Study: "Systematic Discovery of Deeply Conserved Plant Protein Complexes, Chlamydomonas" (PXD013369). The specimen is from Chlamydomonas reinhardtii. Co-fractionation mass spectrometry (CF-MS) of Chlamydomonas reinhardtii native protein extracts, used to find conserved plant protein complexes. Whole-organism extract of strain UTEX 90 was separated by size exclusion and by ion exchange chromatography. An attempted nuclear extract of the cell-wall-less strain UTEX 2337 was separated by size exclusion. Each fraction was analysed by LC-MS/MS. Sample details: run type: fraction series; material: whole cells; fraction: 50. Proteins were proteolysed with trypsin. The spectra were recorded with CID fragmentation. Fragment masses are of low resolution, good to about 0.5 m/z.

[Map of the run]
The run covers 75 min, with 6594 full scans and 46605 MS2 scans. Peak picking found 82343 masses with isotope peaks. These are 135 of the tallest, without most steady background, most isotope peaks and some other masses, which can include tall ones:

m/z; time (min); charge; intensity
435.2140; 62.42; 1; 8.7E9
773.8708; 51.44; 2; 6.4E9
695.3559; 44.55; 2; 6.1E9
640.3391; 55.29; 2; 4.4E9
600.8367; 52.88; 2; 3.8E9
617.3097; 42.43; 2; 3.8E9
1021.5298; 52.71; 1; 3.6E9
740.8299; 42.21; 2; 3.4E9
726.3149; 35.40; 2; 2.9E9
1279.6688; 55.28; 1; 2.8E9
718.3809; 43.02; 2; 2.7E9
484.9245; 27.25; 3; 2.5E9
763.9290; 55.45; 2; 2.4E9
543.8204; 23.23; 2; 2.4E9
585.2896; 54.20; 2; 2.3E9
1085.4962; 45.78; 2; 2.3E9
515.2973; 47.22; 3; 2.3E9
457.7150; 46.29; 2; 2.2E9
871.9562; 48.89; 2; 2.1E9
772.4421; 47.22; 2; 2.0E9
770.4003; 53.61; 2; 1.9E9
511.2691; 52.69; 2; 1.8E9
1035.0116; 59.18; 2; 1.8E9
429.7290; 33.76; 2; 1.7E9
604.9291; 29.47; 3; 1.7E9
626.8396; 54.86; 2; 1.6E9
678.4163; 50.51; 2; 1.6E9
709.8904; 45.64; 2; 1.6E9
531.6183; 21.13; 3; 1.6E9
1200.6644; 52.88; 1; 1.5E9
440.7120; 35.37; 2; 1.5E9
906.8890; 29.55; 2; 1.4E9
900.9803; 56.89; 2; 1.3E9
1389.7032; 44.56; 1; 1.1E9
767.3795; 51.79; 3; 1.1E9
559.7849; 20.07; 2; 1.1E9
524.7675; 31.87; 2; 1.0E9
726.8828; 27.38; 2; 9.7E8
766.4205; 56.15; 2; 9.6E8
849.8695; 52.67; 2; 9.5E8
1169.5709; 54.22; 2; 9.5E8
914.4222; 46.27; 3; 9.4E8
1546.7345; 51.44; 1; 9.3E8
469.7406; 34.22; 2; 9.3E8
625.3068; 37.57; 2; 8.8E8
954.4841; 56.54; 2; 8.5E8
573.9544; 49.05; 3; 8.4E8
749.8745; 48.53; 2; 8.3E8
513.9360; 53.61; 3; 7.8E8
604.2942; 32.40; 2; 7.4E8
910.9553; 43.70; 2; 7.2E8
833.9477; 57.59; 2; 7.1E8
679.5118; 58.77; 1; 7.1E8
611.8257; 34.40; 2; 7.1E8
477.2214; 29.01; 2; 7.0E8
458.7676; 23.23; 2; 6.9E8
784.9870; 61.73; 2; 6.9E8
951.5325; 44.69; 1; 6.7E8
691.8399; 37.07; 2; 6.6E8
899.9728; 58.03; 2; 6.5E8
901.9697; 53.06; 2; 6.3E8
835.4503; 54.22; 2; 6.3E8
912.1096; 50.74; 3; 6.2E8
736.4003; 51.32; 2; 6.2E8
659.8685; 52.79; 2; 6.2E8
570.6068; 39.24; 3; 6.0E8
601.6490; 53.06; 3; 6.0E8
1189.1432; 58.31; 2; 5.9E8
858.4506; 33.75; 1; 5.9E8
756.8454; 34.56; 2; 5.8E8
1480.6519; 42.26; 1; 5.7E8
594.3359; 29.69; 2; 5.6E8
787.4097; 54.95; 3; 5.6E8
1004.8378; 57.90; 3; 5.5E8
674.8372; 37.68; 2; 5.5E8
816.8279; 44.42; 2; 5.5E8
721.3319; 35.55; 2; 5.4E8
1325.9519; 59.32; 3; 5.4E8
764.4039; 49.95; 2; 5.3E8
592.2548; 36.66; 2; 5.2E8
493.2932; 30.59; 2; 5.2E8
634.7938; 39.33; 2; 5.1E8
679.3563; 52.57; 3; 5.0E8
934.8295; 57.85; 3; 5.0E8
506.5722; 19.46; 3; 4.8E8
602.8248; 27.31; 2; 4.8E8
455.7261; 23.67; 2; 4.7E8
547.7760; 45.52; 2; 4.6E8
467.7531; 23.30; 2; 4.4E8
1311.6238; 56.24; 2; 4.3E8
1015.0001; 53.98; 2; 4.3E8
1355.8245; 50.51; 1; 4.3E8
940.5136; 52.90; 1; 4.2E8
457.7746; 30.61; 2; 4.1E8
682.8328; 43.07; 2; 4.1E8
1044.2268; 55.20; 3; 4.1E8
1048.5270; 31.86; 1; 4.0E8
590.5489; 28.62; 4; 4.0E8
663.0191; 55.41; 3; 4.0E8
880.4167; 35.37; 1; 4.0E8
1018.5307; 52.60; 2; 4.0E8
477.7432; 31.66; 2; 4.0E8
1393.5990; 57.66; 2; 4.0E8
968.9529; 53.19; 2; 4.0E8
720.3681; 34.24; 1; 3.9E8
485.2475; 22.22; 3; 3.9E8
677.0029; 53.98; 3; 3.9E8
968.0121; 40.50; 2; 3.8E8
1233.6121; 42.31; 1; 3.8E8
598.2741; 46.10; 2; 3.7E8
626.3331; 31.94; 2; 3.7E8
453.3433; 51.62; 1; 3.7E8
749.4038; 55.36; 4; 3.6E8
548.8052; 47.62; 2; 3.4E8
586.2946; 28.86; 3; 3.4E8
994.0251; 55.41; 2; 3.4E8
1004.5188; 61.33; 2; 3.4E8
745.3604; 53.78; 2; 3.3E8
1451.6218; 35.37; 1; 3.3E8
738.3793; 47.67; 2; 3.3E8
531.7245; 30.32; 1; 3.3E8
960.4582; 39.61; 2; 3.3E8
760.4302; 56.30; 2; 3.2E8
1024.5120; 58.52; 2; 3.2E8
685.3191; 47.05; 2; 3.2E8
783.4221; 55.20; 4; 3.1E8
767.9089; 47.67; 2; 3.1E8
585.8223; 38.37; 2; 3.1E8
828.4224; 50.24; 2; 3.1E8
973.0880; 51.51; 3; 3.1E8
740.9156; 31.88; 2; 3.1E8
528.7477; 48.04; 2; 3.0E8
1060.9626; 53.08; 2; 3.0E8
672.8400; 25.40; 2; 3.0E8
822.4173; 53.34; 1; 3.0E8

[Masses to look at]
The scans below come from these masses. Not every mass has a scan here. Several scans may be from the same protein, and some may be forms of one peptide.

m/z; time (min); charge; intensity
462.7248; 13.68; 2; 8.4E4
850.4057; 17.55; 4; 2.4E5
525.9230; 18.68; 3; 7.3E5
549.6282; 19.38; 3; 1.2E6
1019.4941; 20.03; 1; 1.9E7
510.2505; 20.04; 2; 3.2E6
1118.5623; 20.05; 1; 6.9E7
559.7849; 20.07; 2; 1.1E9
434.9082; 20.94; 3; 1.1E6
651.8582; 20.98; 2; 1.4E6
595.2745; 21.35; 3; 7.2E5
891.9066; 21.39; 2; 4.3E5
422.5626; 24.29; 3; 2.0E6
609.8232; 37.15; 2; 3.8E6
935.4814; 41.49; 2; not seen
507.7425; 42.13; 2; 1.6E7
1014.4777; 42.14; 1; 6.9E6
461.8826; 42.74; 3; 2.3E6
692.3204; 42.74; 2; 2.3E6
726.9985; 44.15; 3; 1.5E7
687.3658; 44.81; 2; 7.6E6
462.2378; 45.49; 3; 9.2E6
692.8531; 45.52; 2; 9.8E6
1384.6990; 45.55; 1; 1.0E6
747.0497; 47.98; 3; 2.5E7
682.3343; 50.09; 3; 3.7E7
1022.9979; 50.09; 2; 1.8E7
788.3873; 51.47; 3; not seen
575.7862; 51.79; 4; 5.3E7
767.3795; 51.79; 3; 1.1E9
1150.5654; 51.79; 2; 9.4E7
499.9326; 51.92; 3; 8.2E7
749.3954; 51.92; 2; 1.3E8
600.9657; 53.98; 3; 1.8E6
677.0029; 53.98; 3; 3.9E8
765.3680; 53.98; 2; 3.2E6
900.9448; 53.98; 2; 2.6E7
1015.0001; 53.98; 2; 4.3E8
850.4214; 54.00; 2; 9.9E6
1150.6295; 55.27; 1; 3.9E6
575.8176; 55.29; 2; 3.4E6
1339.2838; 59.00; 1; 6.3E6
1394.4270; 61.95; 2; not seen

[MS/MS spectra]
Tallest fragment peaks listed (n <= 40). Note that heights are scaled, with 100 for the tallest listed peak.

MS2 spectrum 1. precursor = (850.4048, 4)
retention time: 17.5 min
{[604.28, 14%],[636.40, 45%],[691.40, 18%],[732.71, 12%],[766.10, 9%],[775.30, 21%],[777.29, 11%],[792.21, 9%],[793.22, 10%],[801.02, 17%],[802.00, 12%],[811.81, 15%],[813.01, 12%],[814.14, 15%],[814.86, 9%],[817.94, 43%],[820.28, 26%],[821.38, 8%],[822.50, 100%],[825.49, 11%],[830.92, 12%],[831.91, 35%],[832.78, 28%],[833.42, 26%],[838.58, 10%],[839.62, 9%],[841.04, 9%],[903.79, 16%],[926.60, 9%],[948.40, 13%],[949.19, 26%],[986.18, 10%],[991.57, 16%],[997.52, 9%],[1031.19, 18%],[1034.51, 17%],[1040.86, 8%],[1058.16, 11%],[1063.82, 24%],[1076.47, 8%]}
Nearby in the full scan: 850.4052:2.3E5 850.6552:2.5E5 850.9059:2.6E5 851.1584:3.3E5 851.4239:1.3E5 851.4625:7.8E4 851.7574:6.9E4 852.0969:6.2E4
Peak annotations: 604.28 (y6) | 691.40 (y7 +S) | 820.28 (y8 +E) | 948.40 (y9 +Q) | 1076.47 (y10 +Q) | 817.94 (b20+++) | 821.38 (y8 13C)
Suggested sequence: LPAQQQQMQQQHQQQLHNQQQESPSTSGR
How sure: 0.90

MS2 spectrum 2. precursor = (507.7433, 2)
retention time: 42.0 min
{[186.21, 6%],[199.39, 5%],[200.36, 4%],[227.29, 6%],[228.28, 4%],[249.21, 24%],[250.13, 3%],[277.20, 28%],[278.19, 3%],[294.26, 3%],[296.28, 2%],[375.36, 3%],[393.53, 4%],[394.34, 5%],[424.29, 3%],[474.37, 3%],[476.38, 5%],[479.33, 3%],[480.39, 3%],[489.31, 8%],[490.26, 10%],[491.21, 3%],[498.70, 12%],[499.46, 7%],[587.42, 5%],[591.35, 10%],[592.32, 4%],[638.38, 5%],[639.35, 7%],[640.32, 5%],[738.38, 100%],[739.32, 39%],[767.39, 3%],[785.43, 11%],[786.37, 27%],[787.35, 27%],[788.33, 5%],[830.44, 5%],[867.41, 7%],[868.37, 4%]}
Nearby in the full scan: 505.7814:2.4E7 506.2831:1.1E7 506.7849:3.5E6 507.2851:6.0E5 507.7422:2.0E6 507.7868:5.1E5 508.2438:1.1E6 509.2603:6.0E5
Peak annotations: 375.36 (y3 +IDK) | 476.38 (y4 +T) | 591.35 (y5 +D) | 296.28 (y5++) | 738.38 (y6 +F) | 867.41 (y7 +E) | 277.20 (b2 +FE) | 424.29 (b3 +F) | 640.32 (b5 +DT) | 249.21 (a2) | 498.70 (precursor-H2O++) | 592.32 (y5 13C) | 739.32 (y6 13C)
Suggested sequence: FEFDTIDK
How sure: 0.99

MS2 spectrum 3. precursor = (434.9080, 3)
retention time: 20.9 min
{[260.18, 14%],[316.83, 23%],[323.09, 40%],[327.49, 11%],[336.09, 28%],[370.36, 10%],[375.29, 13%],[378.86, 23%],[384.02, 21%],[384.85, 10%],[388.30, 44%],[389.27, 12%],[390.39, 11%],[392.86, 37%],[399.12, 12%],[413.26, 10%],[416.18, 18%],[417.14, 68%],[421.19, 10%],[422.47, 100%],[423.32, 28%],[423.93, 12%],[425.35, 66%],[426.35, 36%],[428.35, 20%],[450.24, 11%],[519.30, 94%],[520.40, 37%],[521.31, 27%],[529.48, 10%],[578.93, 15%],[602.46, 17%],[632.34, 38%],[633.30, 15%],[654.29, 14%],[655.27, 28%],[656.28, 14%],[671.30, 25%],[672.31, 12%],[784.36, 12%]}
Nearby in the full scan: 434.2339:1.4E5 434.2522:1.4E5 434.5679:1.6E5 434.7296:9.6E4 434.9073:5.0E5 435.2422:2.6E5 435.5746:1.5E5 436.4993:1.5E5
Peak annotations: 388.30 (y3 +IQK) | 519.30 (y4 +M) | 260.18 (y4++) | 632.34 (y5 +L) | 316.83 (y5++) | 602.46 (y10++) | 671.30 (b6) | 336.09 (b6++) | 784.36 (b7 +L) | 392.86 (b7++) | 578.93 (b10++ +MIQ) | 389.27 (y3 13C) | 520.40 (y4 13C) | 633.30 (y5 13C) | 672.31 (b6 13C)
Suggested sequence: VKGEQELMIQK
How sure: 0.98

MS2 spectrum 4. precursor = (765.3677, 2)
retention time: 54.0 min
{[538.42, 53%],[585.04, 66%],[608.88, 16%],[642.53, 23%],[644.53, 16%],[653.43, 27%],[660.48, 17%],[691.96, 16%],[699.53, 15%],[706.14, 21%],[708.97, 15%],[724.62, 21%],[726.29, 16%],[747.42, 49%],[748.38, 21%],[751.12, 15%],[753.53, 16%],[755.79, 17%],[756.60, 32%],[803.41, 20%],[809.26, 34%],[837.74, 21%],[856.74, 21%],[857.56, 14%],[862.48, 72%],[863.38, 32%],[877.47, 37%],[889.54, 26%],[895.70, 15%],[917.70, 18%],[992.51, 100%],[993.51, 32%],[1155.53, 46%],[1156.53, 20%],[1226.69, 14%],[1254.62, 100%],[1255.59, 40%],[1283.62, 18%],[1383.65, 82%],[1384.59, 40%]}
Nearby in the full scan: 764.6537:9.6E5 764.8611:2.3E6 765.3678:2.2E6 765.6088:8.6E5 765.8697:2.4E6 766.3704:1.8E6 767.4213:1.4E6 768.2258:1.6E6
Peak annotations: 538.42 (y4) | 653.43 (y5 +D) | 585.04 (y9++) | 1283.62 (y10 +D) | 642.53 (y10++) | 691.96 (y11++ +V) | 877.47 (b7) | 992.51 (b8 +D) | 1155.53 (b9 +Y) | 1254.62 (b10 +V) | 1383.65 (b11 +E) | 756.60 (precursor-H2O++) | 993.51 (b8 13C) | 1156.53 (b9 13C) | 1255.59 (b10 13C) | 1384.59 (b11 13C)
Suggested sequence: FVDLMRDDYVEK
How sure: 0.99

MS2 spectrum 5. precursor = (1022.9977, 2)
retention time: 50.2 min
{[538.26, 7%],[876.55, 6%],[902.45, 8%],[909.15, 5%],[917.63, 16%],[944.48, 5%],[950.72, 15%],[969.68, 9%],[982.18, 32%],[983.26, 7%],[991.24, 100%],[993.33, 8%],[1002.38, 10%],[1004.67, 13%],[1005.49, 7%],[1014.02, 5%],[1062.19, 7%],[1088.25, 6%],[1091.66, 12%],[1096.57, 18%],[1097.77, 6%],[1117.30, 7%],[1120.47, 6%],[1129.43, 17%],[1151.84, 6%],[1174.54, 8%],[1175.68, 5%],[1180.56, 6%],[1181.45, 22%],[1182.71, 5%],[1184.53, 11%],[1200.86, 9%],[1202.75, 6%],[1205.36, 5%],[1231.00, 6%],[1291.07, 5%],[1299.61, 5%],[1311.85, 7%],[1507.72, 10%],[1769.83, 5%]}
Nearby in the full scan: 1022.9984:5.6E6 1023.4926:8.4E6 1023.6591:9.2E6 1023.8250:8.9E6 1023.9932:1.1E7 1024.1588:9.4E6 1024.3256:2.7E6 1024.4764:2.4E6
Compared with scan 4, the neutral mass is about 515.26 Da heavier. Shared peaks include that scan's y4. Shifted by that mass: that scan's b8 to 1507.72 (b13 here), b10 to 1769.83 (b15 here).
Peak annotations: 538.26 (y4) | 1184.53 (y9) | 1299.61 (y10 +D) | 909.15 (y15++) | 1507.72 (b13) | 1769.83 (b15 +YV) | 1014.02 (precursor-H2O++)
Suggested sequence: EVTLGFVDLM[Oxidation]RDDYVEK
How sure: 0.90

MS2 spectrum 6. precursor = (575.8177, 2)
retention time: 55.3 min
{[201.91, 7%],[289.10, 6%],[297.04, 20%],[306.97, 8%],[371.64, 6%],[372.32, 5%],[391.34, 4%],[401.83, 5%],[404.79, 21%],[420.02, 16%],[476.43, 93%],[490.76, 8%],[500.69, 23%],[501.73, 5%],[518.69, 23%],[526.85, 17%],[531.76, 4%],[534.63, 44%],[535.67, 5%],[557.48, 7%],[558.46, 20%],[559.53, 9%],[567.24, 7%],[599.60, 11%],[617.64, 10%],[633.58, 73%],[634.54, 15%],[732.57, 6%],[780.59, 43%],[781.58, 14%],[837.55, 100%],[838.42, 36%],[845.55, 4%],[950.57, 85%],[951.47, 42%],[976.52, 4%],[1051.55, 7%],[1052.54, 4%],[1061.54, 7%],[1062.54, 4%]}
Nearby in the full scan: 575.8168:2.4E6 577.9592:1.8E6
Peak annotations: 534.63 (y4) | 633.58 (y5 +V) | 780.59 (y6 +F) | 837.55 (y7 +G) | 950.57 (y8 +L) | 1051.55 (y9 +T) | 371.64 (b4) | 518.69 (b5 +F) | 617.64 (b6 +V) | 732.57 (b7 +D) | 845.55 (b8 +L) | 976.52 (b9 +M) | 599.60 (b6-H2O) | 567.24 (precursor-H2O++) | 535.67 (y4 13C) | 634.54 (y5 13C) | 781.58 (y6 13C) | 838.42 (y7 13C) | 951.47 (y8 13C) | 1052.54 (y9 13C)
Suggested sequence: VTLGFVDLMR
How sure: 0.99

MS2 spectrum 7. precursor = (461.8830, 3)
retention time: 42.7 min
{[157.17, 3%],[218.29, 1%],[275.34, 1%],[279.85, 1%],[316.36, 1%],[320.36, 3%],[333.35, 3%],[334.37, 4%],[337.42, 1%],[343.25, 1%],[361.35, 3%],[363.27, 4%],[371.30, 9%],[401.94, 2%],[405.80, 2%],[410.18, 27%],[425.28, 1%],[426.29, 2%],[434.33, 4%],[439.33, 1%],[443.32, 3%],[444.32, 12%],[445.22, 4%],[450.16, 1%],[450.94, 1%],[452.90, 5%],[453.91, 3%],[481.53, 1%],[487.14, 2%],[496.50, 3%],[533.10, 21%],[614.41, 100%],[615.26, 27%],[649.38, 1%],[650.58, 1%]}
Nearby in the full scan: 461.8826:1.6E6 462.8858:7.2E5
Peak annotations: 533.10 (y8++) | 614.41 (y9++ +Y) | 410.18 (y9+++) | 320.36 (b3 +GVY)
Suggested sequence: GVYFDEDFHVR
How sure: 0.99

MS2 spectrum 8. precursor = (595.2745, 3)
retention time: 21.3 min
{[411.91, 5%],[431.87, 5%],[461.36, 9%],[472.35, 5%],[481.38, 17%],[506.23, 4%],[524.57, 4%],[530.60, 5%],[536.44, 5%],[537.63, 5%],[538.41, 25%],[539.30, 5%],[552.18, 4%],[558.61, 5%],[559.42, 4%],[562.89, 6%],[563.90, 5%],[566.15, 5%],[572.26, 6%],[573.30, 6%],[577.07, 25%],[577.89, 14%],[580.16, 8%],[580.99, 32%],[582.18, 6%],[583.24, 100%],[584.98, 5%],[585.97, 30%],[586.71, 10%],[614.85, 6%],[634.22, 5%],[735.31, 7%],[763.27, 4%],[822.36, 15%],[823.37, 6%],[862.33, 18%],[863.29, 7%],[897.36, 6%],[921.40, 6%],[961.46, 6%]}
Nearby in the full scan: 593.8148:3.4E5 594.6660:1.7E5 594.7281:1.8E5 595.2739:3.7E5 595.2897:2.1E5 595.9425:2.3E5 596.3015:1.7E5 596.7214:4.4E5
Peak annotations: 506.23 (y4) | 634.22 (y5 +Q) | 735.31 (y6 +T) | 822.36 (y7 +S) | 921.40 (y8 +V) | 461.36 (y8++) | 763.27 (b7) | 862.33 (b8 +V) | 961.46 (b9 +V) | 481.38 (b9++) | 823.37 (y7 13C) | 863.29 (b8 13C)
Suggested sequence: DSADKDMVVSTQTEEK isolated at M+1
How sure: 0.90

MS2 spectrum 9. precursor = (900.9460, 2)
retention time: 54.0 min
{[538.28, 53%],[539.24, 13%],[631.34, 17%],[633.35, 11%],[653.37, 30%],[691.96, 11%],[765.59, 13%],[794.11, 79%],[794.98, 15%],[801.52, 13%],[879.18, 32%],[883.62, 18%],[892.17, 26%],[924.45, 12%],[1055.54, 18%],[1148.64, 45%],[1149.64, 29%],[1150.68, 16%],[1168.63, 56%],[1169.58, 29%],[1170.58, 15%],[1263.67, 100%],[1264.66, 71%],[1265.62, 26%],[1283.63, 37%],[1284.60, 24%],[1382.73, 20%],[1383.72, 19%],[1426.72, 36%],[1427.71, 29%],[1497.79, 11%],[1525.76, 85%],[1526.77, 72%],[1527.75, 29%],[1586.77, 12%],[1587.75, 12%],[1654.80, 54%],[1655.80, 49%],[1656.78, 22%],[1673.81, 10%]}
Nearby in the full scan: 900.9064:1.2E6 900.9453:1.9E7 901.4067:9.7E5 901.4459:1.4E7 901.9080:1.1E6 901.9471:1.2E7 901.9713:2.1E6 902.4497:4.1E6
Relative to scan 4, the neutral mass is about 271.16 Da heavier. Recurring here: scan 4's y4, y5, y10 and y11++. Shifted by that mass: that scan's b7 to 1148.64 (b10 here), b8 to 1263.67 (b11 here), b9 to 1426.72 (b12 here), b10 to 1525.76 (b13 here), b11 to 1654.80 (b14 here).
Peak annotations: 538.28 (y4) | 653.37 (y5 +D) | 924.45 (y7 +RD) | 1055.54 (y8 +M) | 1168.63 (y9 +L) | 1283.63 (y10 +D) | 1382.73 (y11 +V) | 691.96 (y11++) | 765.59 (y12++ +F) | 1586.77 (y13 +G) | 794.11 (y13++) | 633.35 (b6) | 1148.64 (b10) | 1263.67 (b11 +D) | 1426.72 (b12 +Y) | 1525.76 (b13 +V) | 1654.80 (b14 +E) | 1497.79 (a13) | 892.17 (precursor-H2O++) | 539.24 (y4 13C) | 1149.64 (b10 13C) | 1169.58 (y9 13C) | 1264.66 (b11 13C) | 1284.60 (y10 13C) | 1383.72 (y11 13C) | 1427.71 (b12 13C) | 1526.77 (b13 13C) | 1587.75 (y13 13C) | 1655.80 (b14 13C)
Suggested sequence: TLGFVDLMRDDYVEK
How sure: 0.99

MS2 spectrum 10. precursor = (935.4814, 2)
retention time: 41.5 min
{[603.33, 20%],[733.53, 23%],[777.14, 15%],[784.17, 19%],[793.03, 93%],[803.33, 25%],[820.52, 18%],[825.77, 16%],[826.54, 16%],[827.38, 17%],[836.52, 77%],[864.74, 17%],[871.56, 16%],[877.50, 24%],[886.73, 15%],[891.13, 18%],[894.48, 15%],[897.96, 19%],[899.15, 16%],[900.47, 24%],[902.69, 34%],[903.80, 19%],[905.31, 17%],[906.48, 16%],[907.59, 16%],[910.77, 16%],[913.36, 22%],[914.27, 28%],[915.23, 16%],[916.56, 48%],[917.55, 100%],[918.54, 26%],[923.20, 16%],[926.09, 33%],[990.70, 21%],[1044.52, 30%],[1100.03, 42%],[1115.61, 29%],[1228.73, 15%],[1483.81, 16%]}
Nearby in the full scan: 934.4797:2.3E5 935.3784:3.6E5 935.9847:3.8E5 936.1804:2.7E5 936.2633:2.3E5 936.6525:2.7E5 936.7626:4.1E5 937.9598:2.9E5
Peak annotations: 603.33 (y5) | 803.33 (y7 +AE) | 1044.52 (y9 +LQ) | 1115.61 (y10 +A) | 1228.73 (y11 +L) | 793.03 (y15++) | 836.52 (y16++ +S) | 1483.81 (b15) | 913.36 (y8-H2O) | 926.09 (precursor-H2O++)
Suggested sequence: VVSPTGTLALQAESEPDR
How sure: 0.90

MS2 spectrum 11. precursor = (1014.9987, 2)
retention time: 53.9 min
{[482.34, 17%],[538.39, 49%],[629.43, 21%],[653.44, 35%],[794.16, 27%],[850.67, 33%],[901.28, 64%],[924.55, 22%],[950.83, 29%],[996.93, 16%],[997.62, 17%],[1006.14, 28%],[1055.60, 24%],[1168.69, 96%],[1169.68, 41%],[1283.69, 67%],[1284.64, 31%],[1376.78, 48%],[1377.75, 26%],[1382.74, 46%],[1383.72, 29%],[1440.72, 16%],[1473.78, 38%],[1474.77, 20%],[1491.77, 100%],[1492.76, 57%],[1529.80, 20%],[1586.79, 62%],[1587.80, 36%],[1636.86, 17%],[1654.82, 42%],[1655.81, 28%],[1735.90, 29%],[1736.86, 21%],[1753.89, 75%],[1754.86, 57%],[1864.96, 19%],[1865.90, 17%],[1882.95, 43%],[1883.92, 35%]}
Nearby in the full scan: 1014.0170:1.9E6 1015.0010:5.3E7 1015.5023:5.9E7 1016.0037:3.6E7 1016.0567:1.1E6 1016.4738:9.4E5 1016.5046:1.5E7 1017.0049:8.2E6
Against scan 5, this peptide measures about 16.00 Da lighter. The peaks in common include that scan's y4. Shifted by that mass, divided by the ion's charge: that scan's b13 to 1491.77, b15 to 1753.89, y9 to 1168.69, y10 to 1283.69, y15++ to 901.28.
Peak annotations: 538.39 (y4) | 653.44 (y5 +D) | 924.55 (y7 +RD) | 1055.60 (y8 +M) | 1168.69 (y9 +L) | 1283.69 (y10 +D) | 1382.74 (y11 +V) | 1529.80 (y12 +F) | 1586.79 (y13 +G) | 794.16 (y13++) | 850.67 (y14++ +L) | 901.28 (y15++ +T) | 950.83 (y16++ +V) | 1376.78 (b12) | 1491.77 (b13 +D) | 1654.82 (b14 +Y) | 1753.89 (b15 +V) | 1882.95 (b16 +E) | 482.34 (b5-H2O) | 629.43 (b6-H2O) | 1473.78 (b13-H2O) | 1636.86 (b14-H2O) | 1735.90 (b15-H2O) | 1864.96 (b16-H2O) | 1006.14 (precursor-H2O++) | 1169.68 (y9 13C) | 1284.64 (y10 13C) | 1377.75 (b12 13C) | 1383.72 (y11 13C) | 1492.76 (b13 13C) | 1587.80 (y13 13C) | 1655.81 (b14 13C) | 1754.86 (b15 13C) | 1883.92 (b16 13C)
Suggested sequence: EVTLGFVDLMRDDYVEK
How sure: 0.99

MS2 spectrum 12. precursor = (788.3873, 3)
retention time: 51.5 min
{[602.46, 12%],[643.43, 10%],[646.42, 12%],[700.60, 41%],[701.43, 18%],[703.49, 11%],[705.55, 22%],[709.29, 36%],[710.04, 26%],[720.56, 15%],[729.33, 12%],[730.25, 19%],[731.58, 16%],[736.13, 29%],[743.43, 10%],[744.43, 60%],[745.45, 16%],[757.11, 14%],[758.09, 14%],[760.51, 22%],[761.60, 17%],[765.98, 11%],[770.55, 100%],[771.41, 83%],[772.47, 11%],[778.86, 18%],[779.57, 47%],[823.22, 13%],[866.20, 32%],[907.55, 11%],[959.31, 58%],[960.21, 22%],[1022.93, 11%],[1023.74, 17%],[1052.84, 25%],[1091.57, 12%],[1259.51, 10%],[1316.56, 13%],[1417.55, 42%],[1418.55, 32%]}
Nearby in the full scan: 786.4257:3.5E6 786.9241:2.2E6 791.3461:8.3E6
Peak annotations: 703.49 (y5) | 1091.57 (y8 +C[Carbamidomethyl]EV) | 1417.55 (y12) | 709.29 (y12++) | 866.20 (y15++ +SPE) | 959.31 (y16++ +W) | 1022.93 (y17++ +K) | 1052.84 (b18++) | 700.60 (y12-H2O++) | 1418.55 (y12 13C)
Suggested sequence: SAC[Carbamidomethyl]KWSPELAAAC[Carbamidomethyl]EVWKEIK
How sure: 0.90

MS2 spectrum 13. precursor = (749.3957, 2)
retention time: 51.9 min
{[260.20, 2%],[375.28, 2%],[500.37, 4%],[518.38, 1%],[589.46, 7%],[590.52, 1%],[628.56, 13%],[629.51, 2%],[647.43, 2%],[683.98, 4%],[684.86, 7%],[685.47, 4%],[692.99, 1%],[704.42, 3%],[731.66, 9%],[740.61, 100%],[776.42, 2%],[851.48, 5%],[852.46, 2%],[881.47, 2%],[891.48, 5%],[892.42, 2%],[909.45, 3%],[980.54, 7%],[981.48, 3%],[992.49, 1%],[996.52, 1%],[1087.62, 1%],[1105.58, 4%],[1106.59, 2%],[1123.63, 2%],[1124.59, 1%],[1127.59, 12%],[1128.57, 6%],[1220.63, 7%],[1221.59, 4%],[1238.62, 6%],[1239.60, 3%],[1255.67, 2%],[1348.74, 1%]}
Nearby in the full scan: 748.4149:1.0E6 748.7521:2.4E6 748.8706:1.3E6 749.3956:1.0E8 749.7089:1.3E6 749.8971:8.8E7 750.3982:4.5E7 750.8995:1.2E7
Peak annotations: 260.20 (y2 +KL) | 375.28 (y3 +D) | 589.46 (y5 +TI) | 704.42 (y6 +D) | 851.48 (y7 +F) | 980.54 (y8 +E) | 1127.59 (y9 +F) | 628.56 (y10++ +K) | 684.86 (y11++ +I) | 518.38 (b4) | 909.45 (b7 +EFD) | 1123.63 (b9 +TI) | 683.98 (b11++ +DK) | 500.37 (b4-H2O) | 776.42 (b6-H2O) | 891.48 (b7-H2O) | 992.49 (b8-H2O) | 1105.58 (b9-H2O) | 1220.63 (b10-H2O) | 1348.74 (b11-H2O) | 740.61 (precursor-H2O++) | 590.52 (y5 13C) | 852.46 (y7 13C) | 981.48 (y8 13C) | 1124.59 (b9 13C) | 1128.57 (y9 13C)
Suggested sequence: EIKFEFDTIDKL
How sure: 0.99

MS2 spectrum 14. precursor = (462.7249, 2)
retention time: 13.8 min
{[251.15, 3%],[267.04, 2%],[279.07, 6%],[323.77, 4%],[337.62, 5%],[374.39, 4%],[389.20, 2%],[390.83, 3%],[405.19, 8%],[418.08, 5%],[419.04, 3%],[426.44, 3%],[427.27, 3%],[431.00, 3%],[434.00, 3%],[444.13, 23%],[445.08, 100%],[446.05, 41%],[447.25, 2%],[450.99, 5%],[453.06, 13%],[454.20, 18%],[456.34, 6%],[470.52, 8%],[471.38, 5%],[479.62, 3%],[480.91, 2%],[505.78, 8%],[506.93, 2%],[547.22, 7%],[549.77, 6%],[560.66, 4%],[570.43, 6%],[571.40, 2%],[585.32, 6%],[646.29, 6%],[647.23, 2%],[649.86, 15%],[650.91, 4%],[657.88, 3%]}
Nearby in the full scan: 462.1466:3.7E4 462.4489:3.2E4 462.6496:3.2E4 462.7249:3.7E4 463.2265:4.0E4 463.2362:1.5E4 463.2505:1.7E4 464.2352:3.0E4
Peak annotations: 418.08 (y3 +KDR) | 547.22 (y4 +E) | 646.29 (y5 +V) | 405.19 (y6++ +Y) | 279.07 (b2 +DY) | 251.15 (a2) | 647.23 (y5 13C)
Suggested sequence: DYVEKDR
How sure: 0.60
Other contenders: something unlisted (confidence 0.40)

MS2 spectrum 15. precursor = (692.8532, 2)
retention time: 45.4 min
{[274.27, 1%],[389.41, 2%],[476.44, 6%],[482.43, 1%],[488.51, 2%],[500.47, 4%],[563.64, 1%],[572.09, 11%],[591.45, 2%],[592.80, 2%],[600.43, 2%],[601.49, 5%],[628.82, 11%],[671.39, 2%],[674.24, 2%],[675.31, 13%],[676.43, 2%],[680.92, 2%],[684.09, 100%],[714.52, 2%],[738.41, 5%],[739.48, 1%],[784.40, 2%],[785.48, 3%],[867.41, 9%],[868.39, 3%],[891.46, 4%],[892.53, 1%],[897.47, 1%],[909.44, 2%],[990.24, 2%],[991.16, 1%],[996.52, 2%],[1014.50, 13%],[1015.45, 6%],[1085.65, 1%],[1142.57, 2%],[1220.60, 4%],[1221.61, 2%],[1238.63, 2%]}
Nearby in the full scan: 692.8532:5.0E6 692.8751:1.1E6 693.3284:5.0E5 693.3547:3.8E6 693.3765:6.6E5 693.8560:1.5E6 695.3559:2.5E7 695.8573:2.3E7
Relative to scan 13, this peptide measures about 113.09 Da lighter. Recurring here: that scan's b7. Shifted by that mass: that scan's y5 to 476.44 (y4 here), y6 to 591.45 (y5 here), y7 to 738.41 (y6 here), y8 to 867.41 (y7 here), y9 to 1014.50 (y8 here).
Peak annotations: 476.44 (y4) | 591.45 (y5 +D) | 738.41 (y6 +F) | 867.41 (y7 +E) | 1014.50 (y8 +F) | 1142.57 (y9 +K) | 572.09 (y9++) | 628.82 (y10++ +I) | 909.44 (b7) | 996.52 (y8-H2O) | 500.47 (b4-H2O) | 891.46 (b7-H2O) | 1220.60 (b10-H2O) | 684.09 (precursor-H2O++) | 739.48 (y6 13C) | 868.39 (y7 13C) | 1015.45 (y8 13C)
Suggested sequence: EIKFEFDTIDK
How sure: 0.99

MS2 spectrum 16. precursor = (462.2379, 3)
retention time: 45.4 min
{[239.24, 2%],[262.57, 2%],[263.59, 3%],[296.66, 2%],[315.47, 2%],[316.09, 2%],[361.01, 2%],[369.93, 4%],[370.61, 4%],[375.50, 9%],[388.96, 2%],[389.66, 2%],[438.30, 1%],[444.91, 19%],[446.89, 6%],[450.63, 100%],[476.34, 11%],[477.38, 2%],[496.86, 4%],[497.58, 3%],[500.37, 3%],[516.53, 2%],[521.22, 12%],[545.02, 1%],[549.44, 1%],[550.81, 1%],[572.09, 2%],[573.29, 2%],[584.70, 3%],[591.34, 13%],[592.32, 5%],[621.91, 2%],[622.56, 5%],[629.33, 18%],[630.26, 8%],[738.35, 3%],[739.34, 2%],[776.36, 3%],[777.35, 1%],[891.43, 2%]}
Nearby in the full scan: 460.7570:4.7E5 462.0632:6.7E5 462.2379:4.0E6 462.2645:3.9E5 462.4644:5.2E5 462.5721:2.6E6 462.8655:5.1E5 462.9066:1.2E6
The same neutral mass as scan 15, in a different charge state and at about the same time. Recurring here: scan 15's y4, y5, y6 and y9++.
Peak annotations: 375.50 (y3 +IDK) | 476.34 (y4 +T) | 591.34 (y5 +D) | 738.35 (y6 +F) | 369.93 (y6++) | 572.09 (y9++ +KFE) | 500.37 (b4-H2O) | 629.33 (b5-H2O) | 776.36 (b6-H2O) | 496.86 (b8-H2O++) | 477.38 (y4 13C) | 592.32 (y5 13C) | 630.26 (b5-H2O 13C) | 739.34 (y6 13C) | 777.35 (b6-H2O 13C)
Suggested sequence: EIKFEFDTIDK
How sure: 0.99

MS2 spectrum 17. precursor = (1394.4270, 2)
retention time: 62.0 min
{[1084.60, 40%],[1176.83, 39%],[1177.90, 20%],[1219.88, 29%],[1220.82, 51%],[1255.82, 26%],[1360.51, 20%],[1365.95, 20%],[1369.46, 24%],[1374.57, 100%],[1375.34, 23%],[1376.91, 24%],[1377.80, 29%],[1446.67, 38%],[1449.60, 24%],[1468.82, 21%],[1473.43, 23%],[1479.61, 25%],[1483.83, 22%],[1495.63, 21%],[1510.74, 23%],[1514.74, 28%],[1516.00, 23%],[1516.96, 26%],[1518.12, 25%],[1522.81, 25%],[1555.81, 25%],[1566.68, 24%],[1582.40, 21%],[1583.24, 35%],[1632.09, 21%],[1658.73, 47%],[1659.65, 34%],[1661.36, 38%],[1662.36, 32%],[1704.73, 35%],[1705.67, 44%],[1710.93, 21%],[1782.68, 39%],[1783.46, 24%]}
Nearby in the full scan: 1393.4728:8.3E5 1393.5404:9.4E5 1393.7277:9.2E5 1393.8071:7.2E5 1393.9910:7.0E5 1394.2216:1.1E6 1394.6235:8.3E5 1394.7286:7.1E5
Peak annotations: no ion series assigned
Suggested sequence: unassigned

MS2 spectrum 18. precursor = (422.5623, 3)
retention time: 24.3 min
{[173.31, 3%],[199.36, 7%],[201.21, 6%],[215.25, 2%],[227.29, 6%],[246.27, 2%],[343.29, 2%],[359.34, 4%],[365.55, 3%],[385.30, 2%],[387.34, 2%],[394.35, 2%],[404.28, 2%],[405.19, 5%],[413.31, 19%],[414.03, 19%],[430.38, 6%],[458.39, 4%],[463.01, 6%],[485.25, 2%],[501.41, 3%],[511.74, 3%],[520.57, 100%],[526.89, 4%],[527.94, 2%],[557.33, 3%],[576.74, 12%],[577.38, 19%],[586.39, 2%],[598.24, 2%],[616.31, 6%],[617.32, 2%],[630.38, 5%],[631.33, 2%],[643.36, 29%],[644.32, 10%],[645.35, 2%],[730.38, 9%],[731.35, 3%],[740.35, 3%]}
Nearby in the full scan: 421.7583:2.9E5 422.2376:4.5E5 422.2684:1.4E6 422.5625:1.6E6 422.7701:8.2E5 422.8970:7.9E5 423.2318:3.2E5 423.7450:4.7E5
Peak annotations: 463.01 (y8++) | 520.57 (y9++ +D) | 576.74 (y10++ +L) | 227.29 (b2 +IL) | 413.31 (y7++ or a4)
Suggested sequence: ILDVDKYNASK
How sure: 0.40
Other contenders: something unlisted (confidence 0.60)

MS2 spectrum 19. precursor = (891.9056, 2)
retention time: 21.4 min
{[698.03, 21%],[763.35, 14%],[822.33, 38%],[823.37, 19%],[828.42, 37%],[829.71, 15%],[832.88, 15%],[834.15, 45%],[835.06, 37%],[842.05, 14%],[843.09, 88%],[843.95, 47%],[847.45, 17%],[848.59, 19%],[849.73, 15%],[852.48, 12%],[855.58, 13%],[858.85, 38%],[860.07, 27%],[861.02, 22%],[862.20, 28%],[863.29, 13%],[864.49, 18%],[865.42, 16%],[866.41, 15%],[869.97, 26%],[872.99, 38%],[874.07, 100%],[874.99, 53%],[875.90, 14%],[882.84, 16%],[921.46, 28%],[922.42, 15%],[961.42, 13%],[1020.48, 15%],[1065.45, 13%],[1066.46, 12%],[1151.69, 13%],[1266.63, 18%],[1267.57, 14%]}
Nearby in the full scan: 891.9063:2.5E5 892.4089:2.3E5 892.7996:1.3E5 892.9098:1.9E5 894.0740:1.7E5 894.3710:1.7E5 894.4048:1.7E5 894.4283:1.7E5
Peak annotations: 822.33 (y7) | 921.46 (y8 +V) | 1020.48 (y9 +V) | 1151.69 (y10 +M) | 1266.63 (y11 +D) | 698.03 (y12++ +K) | 763.35 (b7) | 862.20 (b8 +V) | 961.42 (b9 +V) | 882.84 (precursor-H2O++) | 823.37 (y7 13C) | 863.29 (b8 13C) | 922.42 (y8 13C) | 1267.57 (y11 13C)
Suggested sequence: DSADKDMVVSTQTEEK
How sure: 0.90

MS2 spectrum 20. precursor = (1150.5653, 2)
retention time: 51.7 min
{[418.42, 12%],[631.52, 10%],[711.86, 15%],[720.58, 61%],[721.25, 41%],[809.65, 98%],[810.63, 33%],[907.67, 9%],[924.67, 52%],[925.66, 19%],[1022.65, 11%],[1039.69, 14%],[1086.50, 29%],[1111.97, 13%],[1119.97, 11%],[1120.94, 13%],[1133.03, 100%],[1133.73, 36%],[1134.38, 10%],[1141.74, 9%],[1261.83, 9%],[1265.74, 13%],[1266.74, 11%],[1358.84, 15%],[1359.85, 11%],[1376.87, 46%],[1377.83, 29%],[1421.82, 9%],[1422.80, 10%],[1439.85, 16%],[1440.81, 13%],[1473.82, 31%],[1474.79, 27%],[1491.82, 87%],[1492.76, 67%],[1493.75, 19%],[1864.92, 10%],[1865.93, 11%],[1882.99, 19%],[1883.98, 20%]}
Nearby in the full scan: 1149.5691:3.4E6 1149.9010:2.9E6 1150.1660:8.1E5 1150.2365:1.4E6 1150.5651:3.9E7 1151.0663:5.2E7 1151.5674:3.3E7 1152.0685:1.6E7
Relative to scan 11, this peptide measures about 271.13 Da heavier. Recurring here: that scan's b12, b13 and b16. Moved by the same mass, divided by the ion's charge: that scan's y4 to 809.65 (y6 here), y5 to 924.67 (y7 here), y9 to 1439.85 (y11 here), y16++ to 1086.50 (y18++ here).
Peak annotations: 418.42 (y3 +KDR) | 809.65 (y6 +YVE) | 924.67 (y7 +D) | 1039.69 (y8 +D) | 1439.85 (y11 +LMR) | 720.58 (y11++) | 1086.50 (y18++) | 1261.83 (b11) | 631.52 (b11++) | 1376.87 (b12 +D) | 1491.82 (b13 +D) | 1882.99 (b16 +YVE) | 907.67 (y7-NH3) | 1022.65 (y8-NH3) | 1421.82 (y11-H2O) | 1422.80 (y11-NH3) | 1358.84 (b12-H2O) | 1473.82 (b13-H2O) | 1864.92 (b16-H2O) | 1141.74 (precursor-H2O++) | 810.63 (y6 13C) | 925.66 (y7 13C) | 1377.83 (b12 13C) | 1440.81 (y11 13C) | 1474.79 (b13-H2O 13C) | 1492.76 (b13 13C) | 1865.93 (b16-H2O 13C) | 1883.98 (b16 13C)
Suggested sequence: EVTLGFVDLMRDDYVEKDR
How sure: 0.90

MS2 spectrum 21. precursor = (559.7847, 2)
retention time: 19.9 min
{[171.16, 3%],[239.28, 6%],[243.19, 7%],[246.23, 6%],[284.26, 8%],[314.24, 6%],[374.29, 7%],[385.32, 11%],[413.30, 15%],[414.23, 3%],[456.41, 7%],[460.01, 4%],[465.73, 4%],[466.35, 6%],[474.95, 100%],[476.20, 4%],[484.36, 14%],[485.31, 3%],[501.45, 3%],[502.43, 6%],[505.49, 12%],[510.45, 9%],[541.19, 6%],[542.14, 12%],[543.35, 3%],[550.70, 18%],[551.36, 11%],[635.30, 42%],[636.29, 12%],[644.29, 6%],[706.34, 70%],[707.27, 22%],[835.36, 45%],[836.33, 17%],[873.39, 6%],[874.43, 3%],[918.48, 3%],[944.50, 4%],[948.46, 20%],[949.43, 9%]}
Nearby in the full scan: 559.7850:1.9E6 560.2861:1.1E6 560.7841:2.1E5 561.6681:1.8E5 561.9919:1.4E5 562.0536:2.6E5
Peak annotations: 246.23 (y2 +AR) | 374.29 (y3 +Q) | 635.30 (y5 +C[Carbamidomethyl]T) | 706.34 (y6 +A) | 835.36 (y7 +E) | 948.46 (y8 +L) | 474.95 (y8++) | 510.45 (y9++ +A) | 171.16 (b2 +VA) | 284.26 (b3 +L) | 413.30 (b4 +E) | 484.36 (b5 +A) | 644.29 (b6 +C[Carbamidomethyl]) | 873.39 (b8 +TQ) | 944.50 (b9 +A) | 465.73 (y8-H2O++) | 466.35 (b5-H2O) | 385.32 (a4) | 550.70 (precursor-H2O++) | 414.23 (b4 13C) | 485.31 (b5 13C) | 636.29 (y5 13C) | 707.27 (y6 13C) | 836.33 (y7 13C) | 874.43 (b8 13C) | 949.43 (y8 13C)
Suggested sequence: VALEAC[Carbamidomethyl]TQAR
How sure: 0.99

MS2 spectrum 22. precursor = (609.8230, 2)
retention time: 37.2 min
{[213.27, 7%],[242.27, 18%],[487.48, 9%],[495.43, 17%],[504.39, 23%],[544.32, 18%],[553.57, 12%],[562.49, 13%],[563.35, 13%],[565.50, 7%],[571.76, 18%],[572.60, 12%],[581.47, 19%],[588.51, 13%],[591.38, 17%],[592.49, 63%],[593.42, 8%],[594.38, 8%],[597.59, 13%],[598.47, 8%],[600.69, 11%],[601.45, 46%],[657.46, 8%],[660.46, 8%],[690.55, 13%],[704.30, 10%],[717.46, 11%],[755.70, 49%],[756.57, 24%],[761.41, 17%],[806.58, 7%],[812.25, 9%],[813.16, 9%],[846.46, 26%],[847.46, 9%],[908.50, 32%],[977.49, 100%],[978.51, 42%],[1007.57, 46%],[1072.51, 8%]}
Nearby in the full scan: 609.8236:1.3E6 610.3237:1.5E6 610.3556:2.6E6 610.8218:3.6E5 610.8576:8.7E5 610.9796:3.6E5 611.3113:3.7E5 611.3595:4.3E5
Peak annotations: 588.51 (y5) | 717.46 (y6 +E) | 977.49 (y8 +ME) | 553.57 (y9++ +Q) | 1072.51 (b9) | 242.27 (b2 or y2-H2O) | 846.46 (b7 or y7) | 600.69 (precursor-H2O++) | 978.51 (y8 13C)
Suggested sequence: LQMEEQSLIK
How sure: 0.99

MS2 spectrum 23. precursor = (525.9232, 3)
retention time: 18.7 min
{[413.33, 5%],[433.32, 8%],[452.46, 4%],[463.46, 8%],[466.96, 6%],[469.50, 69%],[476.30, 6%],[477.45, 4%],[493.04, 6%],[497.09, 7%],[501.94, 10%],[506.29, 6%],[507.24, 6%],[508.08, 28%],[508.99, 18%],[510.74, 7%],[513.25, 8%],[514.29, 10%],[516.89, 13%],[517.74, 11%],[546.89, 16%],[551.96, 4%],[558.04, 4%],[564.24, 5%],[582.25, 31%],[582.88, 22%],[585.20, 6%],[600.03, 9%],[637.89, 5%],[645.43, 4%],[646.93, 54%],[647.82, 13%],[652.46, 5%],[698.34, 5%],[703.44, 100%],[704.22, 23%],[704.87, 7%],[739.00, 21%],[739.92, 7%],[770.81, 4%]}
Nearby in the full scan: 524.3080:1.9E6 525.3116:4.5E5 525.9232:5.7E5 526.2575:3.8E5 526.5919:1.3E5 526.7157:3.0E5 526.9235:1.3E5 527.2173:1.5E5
Against scan 21, the neutral mass is about 457.19 Da heavier. Recurring here: scan 21's b4. Moved by the same mass, divided by the ion's charge: that scan's y8++ to 703.44 (y12++ here), y9++ to 739.00 (y13++ here).
Peak annotations: 466.96 (y8++) | 546.89 (y9++ +C[Carbamidomethyl]) | 582.25 (y10++ +A) | 646.93 (y11++ +E) | 703.44 (y12++ +L) | 469.50 (y12+++) | 739.00 (y13++ +A) | 413.33 (b4)
Suggested sequence: VALEAC[Carbamidomethyl]TQ[Deamidated]ARNEGR
How sure: 0.65
Other contenders: VALEAC[Carbamidomethyl]TQARN[Deamidated]EGR (confidence 0.20); something unlisted (confidence 0.15)
These differ only in where the modification sits.

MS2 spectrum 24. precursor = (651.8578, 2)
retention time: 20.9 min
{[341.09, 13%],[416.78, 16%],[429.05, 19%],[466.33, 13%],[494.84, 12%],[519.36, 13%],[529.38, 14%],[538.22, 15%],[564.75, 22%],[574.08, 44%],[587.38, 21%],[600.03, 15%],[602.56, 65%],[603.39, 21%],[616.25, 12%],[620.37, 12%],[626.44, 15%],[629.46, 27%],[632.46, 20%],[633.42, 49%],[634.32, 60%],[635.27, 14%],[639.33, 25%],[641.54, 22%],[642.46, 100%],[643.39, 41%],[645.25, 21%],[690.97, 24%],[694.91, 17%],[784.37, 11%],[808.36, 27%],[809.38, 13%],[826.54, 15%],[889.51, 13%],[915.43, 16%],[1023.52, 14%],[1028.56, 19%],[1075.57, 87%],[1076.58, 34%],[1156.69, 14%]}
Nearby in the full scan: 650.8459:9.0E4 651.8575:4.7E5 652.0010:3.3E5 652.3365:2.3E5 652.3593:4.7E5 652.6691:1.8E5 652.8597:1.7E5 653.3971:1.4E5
The same neutral mass as scan 3, at another charge and at about the same time. Shared peaks include scan 3's b7, y4, y5 and y10++.
Peak annotations: 519.36 (y4) | 632.46 (y5 +L) | 889.51 (y7 +QE) | 1075.57 (y9 +GE) | 538.22 (y9++) | 602.56 (y10++ +K) | 784.37 (b7) | 915.43 (b8 +M) | 1028.56 (b9 +I) | 1156.69 (b10 +Q) | 642.46 (precursor-H2O++) | 1076.58 (y9 13C)
Suggested sequence: VKGEQELMIQK
How sure: 0.99

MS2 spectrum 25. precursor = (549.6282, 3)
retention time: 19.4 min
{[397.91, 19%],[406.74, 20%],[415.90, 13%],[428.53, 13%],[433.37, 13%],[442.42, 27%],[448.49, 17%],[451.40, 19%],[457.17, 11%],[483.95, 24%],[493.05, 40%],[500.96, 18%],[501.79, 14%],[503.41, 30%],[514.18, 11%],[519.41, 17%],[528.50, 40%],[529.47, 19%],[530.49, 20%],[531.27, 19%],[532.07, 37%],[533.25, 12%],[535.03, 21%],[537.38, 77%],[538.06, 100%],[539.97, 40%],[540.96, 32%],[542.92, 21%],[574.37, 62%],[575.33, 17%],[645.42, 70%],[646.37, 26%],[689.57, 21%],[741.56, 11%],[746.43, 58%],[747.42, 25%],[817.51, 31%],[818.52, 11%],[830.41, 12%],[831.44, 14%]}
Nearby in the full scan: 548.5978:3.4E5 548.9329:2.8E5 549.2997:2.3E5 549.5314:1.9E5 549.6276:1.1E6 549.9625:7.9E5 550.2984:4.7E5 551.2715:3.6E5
Peak annotations: 503.41 (y5) | 574.37 (y6 +A) | 645.42 (y7 +A) | 746.43 (y8 +T) | 817.51 (y9 +A) | 830.41 (b7) | 415.90 (b7++) | 451.40 (b8++ +A) | 537.38 (b10++ +TA) | 442.42 (b8-H2O++) | 575.33 (y6 13C) | 646.37 (y7 13C) | 747.42 (y8 13C) | 818.52 (y9 13C)
Suggested sequence: ERKDETAATAAAATLK
How sure: 0.90

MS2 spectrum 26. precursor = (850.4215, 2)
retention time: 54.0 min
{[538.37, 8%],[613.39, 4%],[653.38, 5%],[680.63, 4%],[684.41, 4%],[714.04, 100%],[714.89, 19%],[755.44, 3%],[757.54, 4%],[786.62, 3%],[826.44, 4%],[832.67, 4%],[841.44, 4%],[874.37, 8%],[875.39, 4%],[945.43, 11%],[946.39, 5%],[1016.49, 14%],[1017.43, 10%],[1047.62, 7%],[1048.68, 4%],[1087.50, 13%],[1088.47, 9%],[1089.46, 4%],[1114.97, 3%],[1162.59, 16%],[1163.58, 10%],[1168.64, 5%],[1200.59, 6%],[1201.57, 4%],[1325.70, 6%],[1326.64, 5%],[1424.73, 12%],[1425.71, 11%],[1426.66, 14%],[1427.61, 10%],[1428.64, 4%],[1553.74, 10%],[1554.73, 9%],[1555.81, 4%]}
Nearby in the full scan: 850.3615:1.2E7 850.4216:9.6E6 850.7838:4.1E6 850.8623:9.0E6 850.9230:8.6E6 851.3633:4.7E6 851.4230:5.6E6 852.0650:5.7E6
Relative to scan 9, the neutral mass is about 101.05 Da lighter. The two peak together, so the shorter may have broken off the longer in the ion source. Shared peaks include that scan's y4, y5 and y9. Moved by the same mass: scan 9's b10 to 1047.62 (b9 here), b11 to 1162.59 (b10 here), b12 to 1325.70 (b11 here), b13 to 1424.73 (b12 here), b14 to 1553.74 (b13 here).
Peak annotations: 538.37 (y4) | 653.38 (y5 +D) | 1168.64 (y9) | 1047.62 (b9) | 1162.59 (b10 +D) | 1325.70 (b11 +Y) | 1424.73 (b12 +V) | 1553.74 (b13 +E) | 841.44 (precursor-H2O++) | 1048.68 (b9 13C) | 1163.58 (b10 13C) | 1326.64 (b11 13C) | 1425.71 (b12 13C) | 1554.73 (b13 13C)
Suggested sequence: LGFVDLMRDDYVEK
How sure: 0.90

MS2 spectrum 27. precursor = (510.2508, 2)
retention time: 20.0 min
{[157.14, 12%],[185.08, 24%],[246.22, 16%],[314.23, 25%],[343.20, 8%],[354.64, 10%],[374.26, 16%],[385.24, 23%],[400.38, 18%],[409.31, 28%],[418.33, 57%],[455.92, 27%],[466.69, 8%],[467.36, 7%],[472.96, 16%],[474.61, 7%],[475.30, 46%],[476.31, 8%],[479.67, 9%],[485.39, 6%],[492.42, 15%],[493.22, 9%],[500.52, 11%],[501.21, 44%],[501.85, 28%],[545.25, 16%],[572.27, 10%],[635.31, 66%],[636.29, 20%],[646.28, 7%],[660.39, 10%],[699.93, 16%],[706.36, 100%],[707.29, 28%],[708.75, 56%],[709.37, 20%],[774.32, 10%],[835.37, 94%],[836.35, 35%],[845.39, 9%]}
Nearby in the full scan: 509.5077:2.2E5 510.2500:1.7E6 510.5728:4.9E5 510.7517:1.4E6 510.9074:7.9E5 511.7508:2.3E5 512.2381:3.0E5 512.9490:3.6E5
Against scan 21, this peptide measures about 99.07 Da lighter. The two peak together, so the shorter may have broken off the longer in the ion source. Shared peaks include scan 21's y2, y3, y5, y6, y7 and y8++. Shifted by that mass: that scan's b3 to 185.08 (b2 here), b4 to 314.23 (b3 here), b5 to 385.24 (b4 here), b6 to 545.25 (b5 here), b8 to 774.32 (b7 here).
Peak annotations: 246.22 (y2 +AR) | 374.26 (y3 +Q) | 475.30 (y4 +T) | 635.31 (y5 +C[Carbamidomethyl]) | 706.36 (y6 +A) | 835.37 (y7 +E) | 418.33 (y7++) | 474.61 (y8++ +L) | 185.08 (b2 +AL) | 314.23 (b3 +E) | 385.24 (b4 +A) | 545.25 (b5 +C[Carbamidomethyl]) | 646.28 (b6 +T) | 774.32 (b7 +Q) | 845.39 (b8 +A) | 409.31 (y7-H2O++) | 157.14 (a2 or y1-H2O) | 501.21 (precursor-H2O++) | 476.31 (y4 13C) | 636.29 (y5 13C) | 707.29 (y6 13C) | 836.35 (y7 13C)
Suggested sequence: ALEAC[Carbamidomethyl]TQAR
How sure: 0.99

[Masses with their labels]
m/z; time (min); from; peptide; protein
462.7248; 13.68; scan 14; DYVEKDR (uncertain); rbcL, if the peptide is right
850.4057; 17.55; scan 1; LPAQQQQMQQQHQQQLHNQQQESPSTSGR; Uncharacterized protein (A0A2K3DVW4)
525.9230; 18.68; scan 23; VALEAC[Carbamidomethyl]TQ[Deamidated]ARNEGR (site uncertain); rbcL
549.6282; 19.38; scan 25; ERKDETAATAAAATLK; Uncharacterized protein (A0A2K3DQ98)
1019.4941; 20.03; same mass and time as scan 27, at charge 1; ALEAC[Carbamidomethyl]TQAR; rbcL
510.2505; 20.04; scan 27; ALEAC[Carbamidomethyl]TQAR; rbcL
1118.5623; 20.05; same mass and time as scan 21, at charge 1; VALEAC[Carbamidomethyl]TQAR; rbcL
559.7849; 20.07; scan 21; VALEAC[Carbamidomethyl]TQAR; rbcL
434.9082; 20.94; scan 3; VKGEQELMIQK; IFT20
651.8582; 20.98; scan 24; VKGEQELMIQK; IFT20
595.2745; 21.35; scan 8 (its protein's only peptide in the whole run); DSADKDMVVSTQTEEK isolated at M+1; Uncharacterized protein (A8IUC3) (rests on one peptide)
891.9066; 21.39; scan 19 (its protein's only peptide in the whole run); DSADKDMVVSTQTEEK; Uncharacterized protein (A8IUC3) (rests on one peptide)
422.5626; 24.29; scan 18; ILDVDKYNASK (only a guess); IFT20, if the peptide is right
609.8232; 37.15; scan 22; LQMEEQSLIK; IFT20
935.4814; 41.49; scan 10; VVSPTGTLALQAESEPDR; Uncharacterized protein (A0A2K3DVW4)
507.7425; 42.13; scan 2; FEFDTIDK; rbcL
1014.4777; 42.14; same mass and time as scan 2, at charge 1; FEFDTIDK; rbcL
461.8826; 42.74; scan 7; GVYFDEDFHVR; IFT20
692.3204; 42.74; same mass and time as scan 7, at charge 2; GVYFDEDFHVR; IFT20
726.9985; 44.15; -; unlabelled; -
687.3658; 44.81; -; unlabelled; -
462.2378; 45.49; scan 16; EIKFEFDTIDK; rbcL
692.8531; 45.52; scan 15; EIKFEFDTIDK; rbcL
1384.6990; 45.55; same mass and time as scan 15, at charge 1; EIKFEFDTIDK; rbcL
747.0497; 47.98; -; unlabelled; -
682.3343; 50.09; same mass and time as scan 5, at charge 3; EVTLGFVDLM[Oxidation]RDDYVEK; rbcL
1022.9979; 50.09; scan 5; EVTLGFVDLM[Oxidation]RDDYVEK; rbcL
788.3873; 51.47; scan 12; SAC[Carbamidomethyl]KWSPELAAAC[Carbamidomethyl]EVWKEIK; rbcL
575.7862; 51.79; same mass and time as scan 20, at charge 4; EVTLGFVDLMRDDYVEKDR; rbcL
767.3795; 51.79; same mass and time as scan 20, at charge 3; EVTLGFVDLMRDDYVEKDR; rbcL
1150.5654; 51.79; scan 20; EVTLGFVDLMRDDYVEKDR; rbcL
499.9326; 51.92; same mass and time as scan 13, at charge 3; EIKFEFDTIDKL; rbcL
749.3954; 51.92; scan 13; EIKFEFDTIDKL; rbcL
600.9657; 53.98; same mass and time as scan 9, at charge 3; TLGFVDLMRDDYVEK; rbcL
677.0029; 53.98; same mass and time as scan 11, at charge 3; EVTLGFVDLMRDDYVEK; rbcL
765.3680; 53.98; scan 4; FVDLMRDDYVEK; rbcL
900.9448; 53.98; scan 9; TLGFVDLMRDDYVEK; rbcL
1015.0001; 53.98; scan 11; EVTLGFVDLMRDDYVEK; rbcL
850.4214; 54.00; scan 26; LGFVDLMRDDYVEK; rbcL
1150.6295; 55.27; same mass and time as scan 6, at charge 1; VTLGFVDLMR; rbcL
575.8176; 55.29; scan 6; VTLGFVDLMR; rbcL
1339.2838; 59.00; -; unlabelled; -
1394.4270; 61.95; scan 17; unlabelled; -

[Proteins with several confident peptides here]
- Scans 1 and 10: 2 peptides of Uncharacterized protein (CHLRE_03g154150v5, A0A2K3DVW4). These scans cover residues 396-413 and 615-643 of its 907 residues.
- Scans 2, 4, 5, 6, 9, 11, 12, 13, 15, 16, 20, 21, 23, 26 and 27: 13 peptides of Ribulose bisphosphate carboxylase large chain (rbcL, P00877). These scans cover residues 340-358, 422-435 and 447-475 of its 475 residues. Scan 14 may belong here too.
- Scans 3, 7, 22 and 24: 3 peptides of Intraflagellar transport particle protein IFT20 (IFT20, Q8LLV9). These scans cover residues 7-17 and 104-124 of its 135 residues. Scan 18 may belong here too.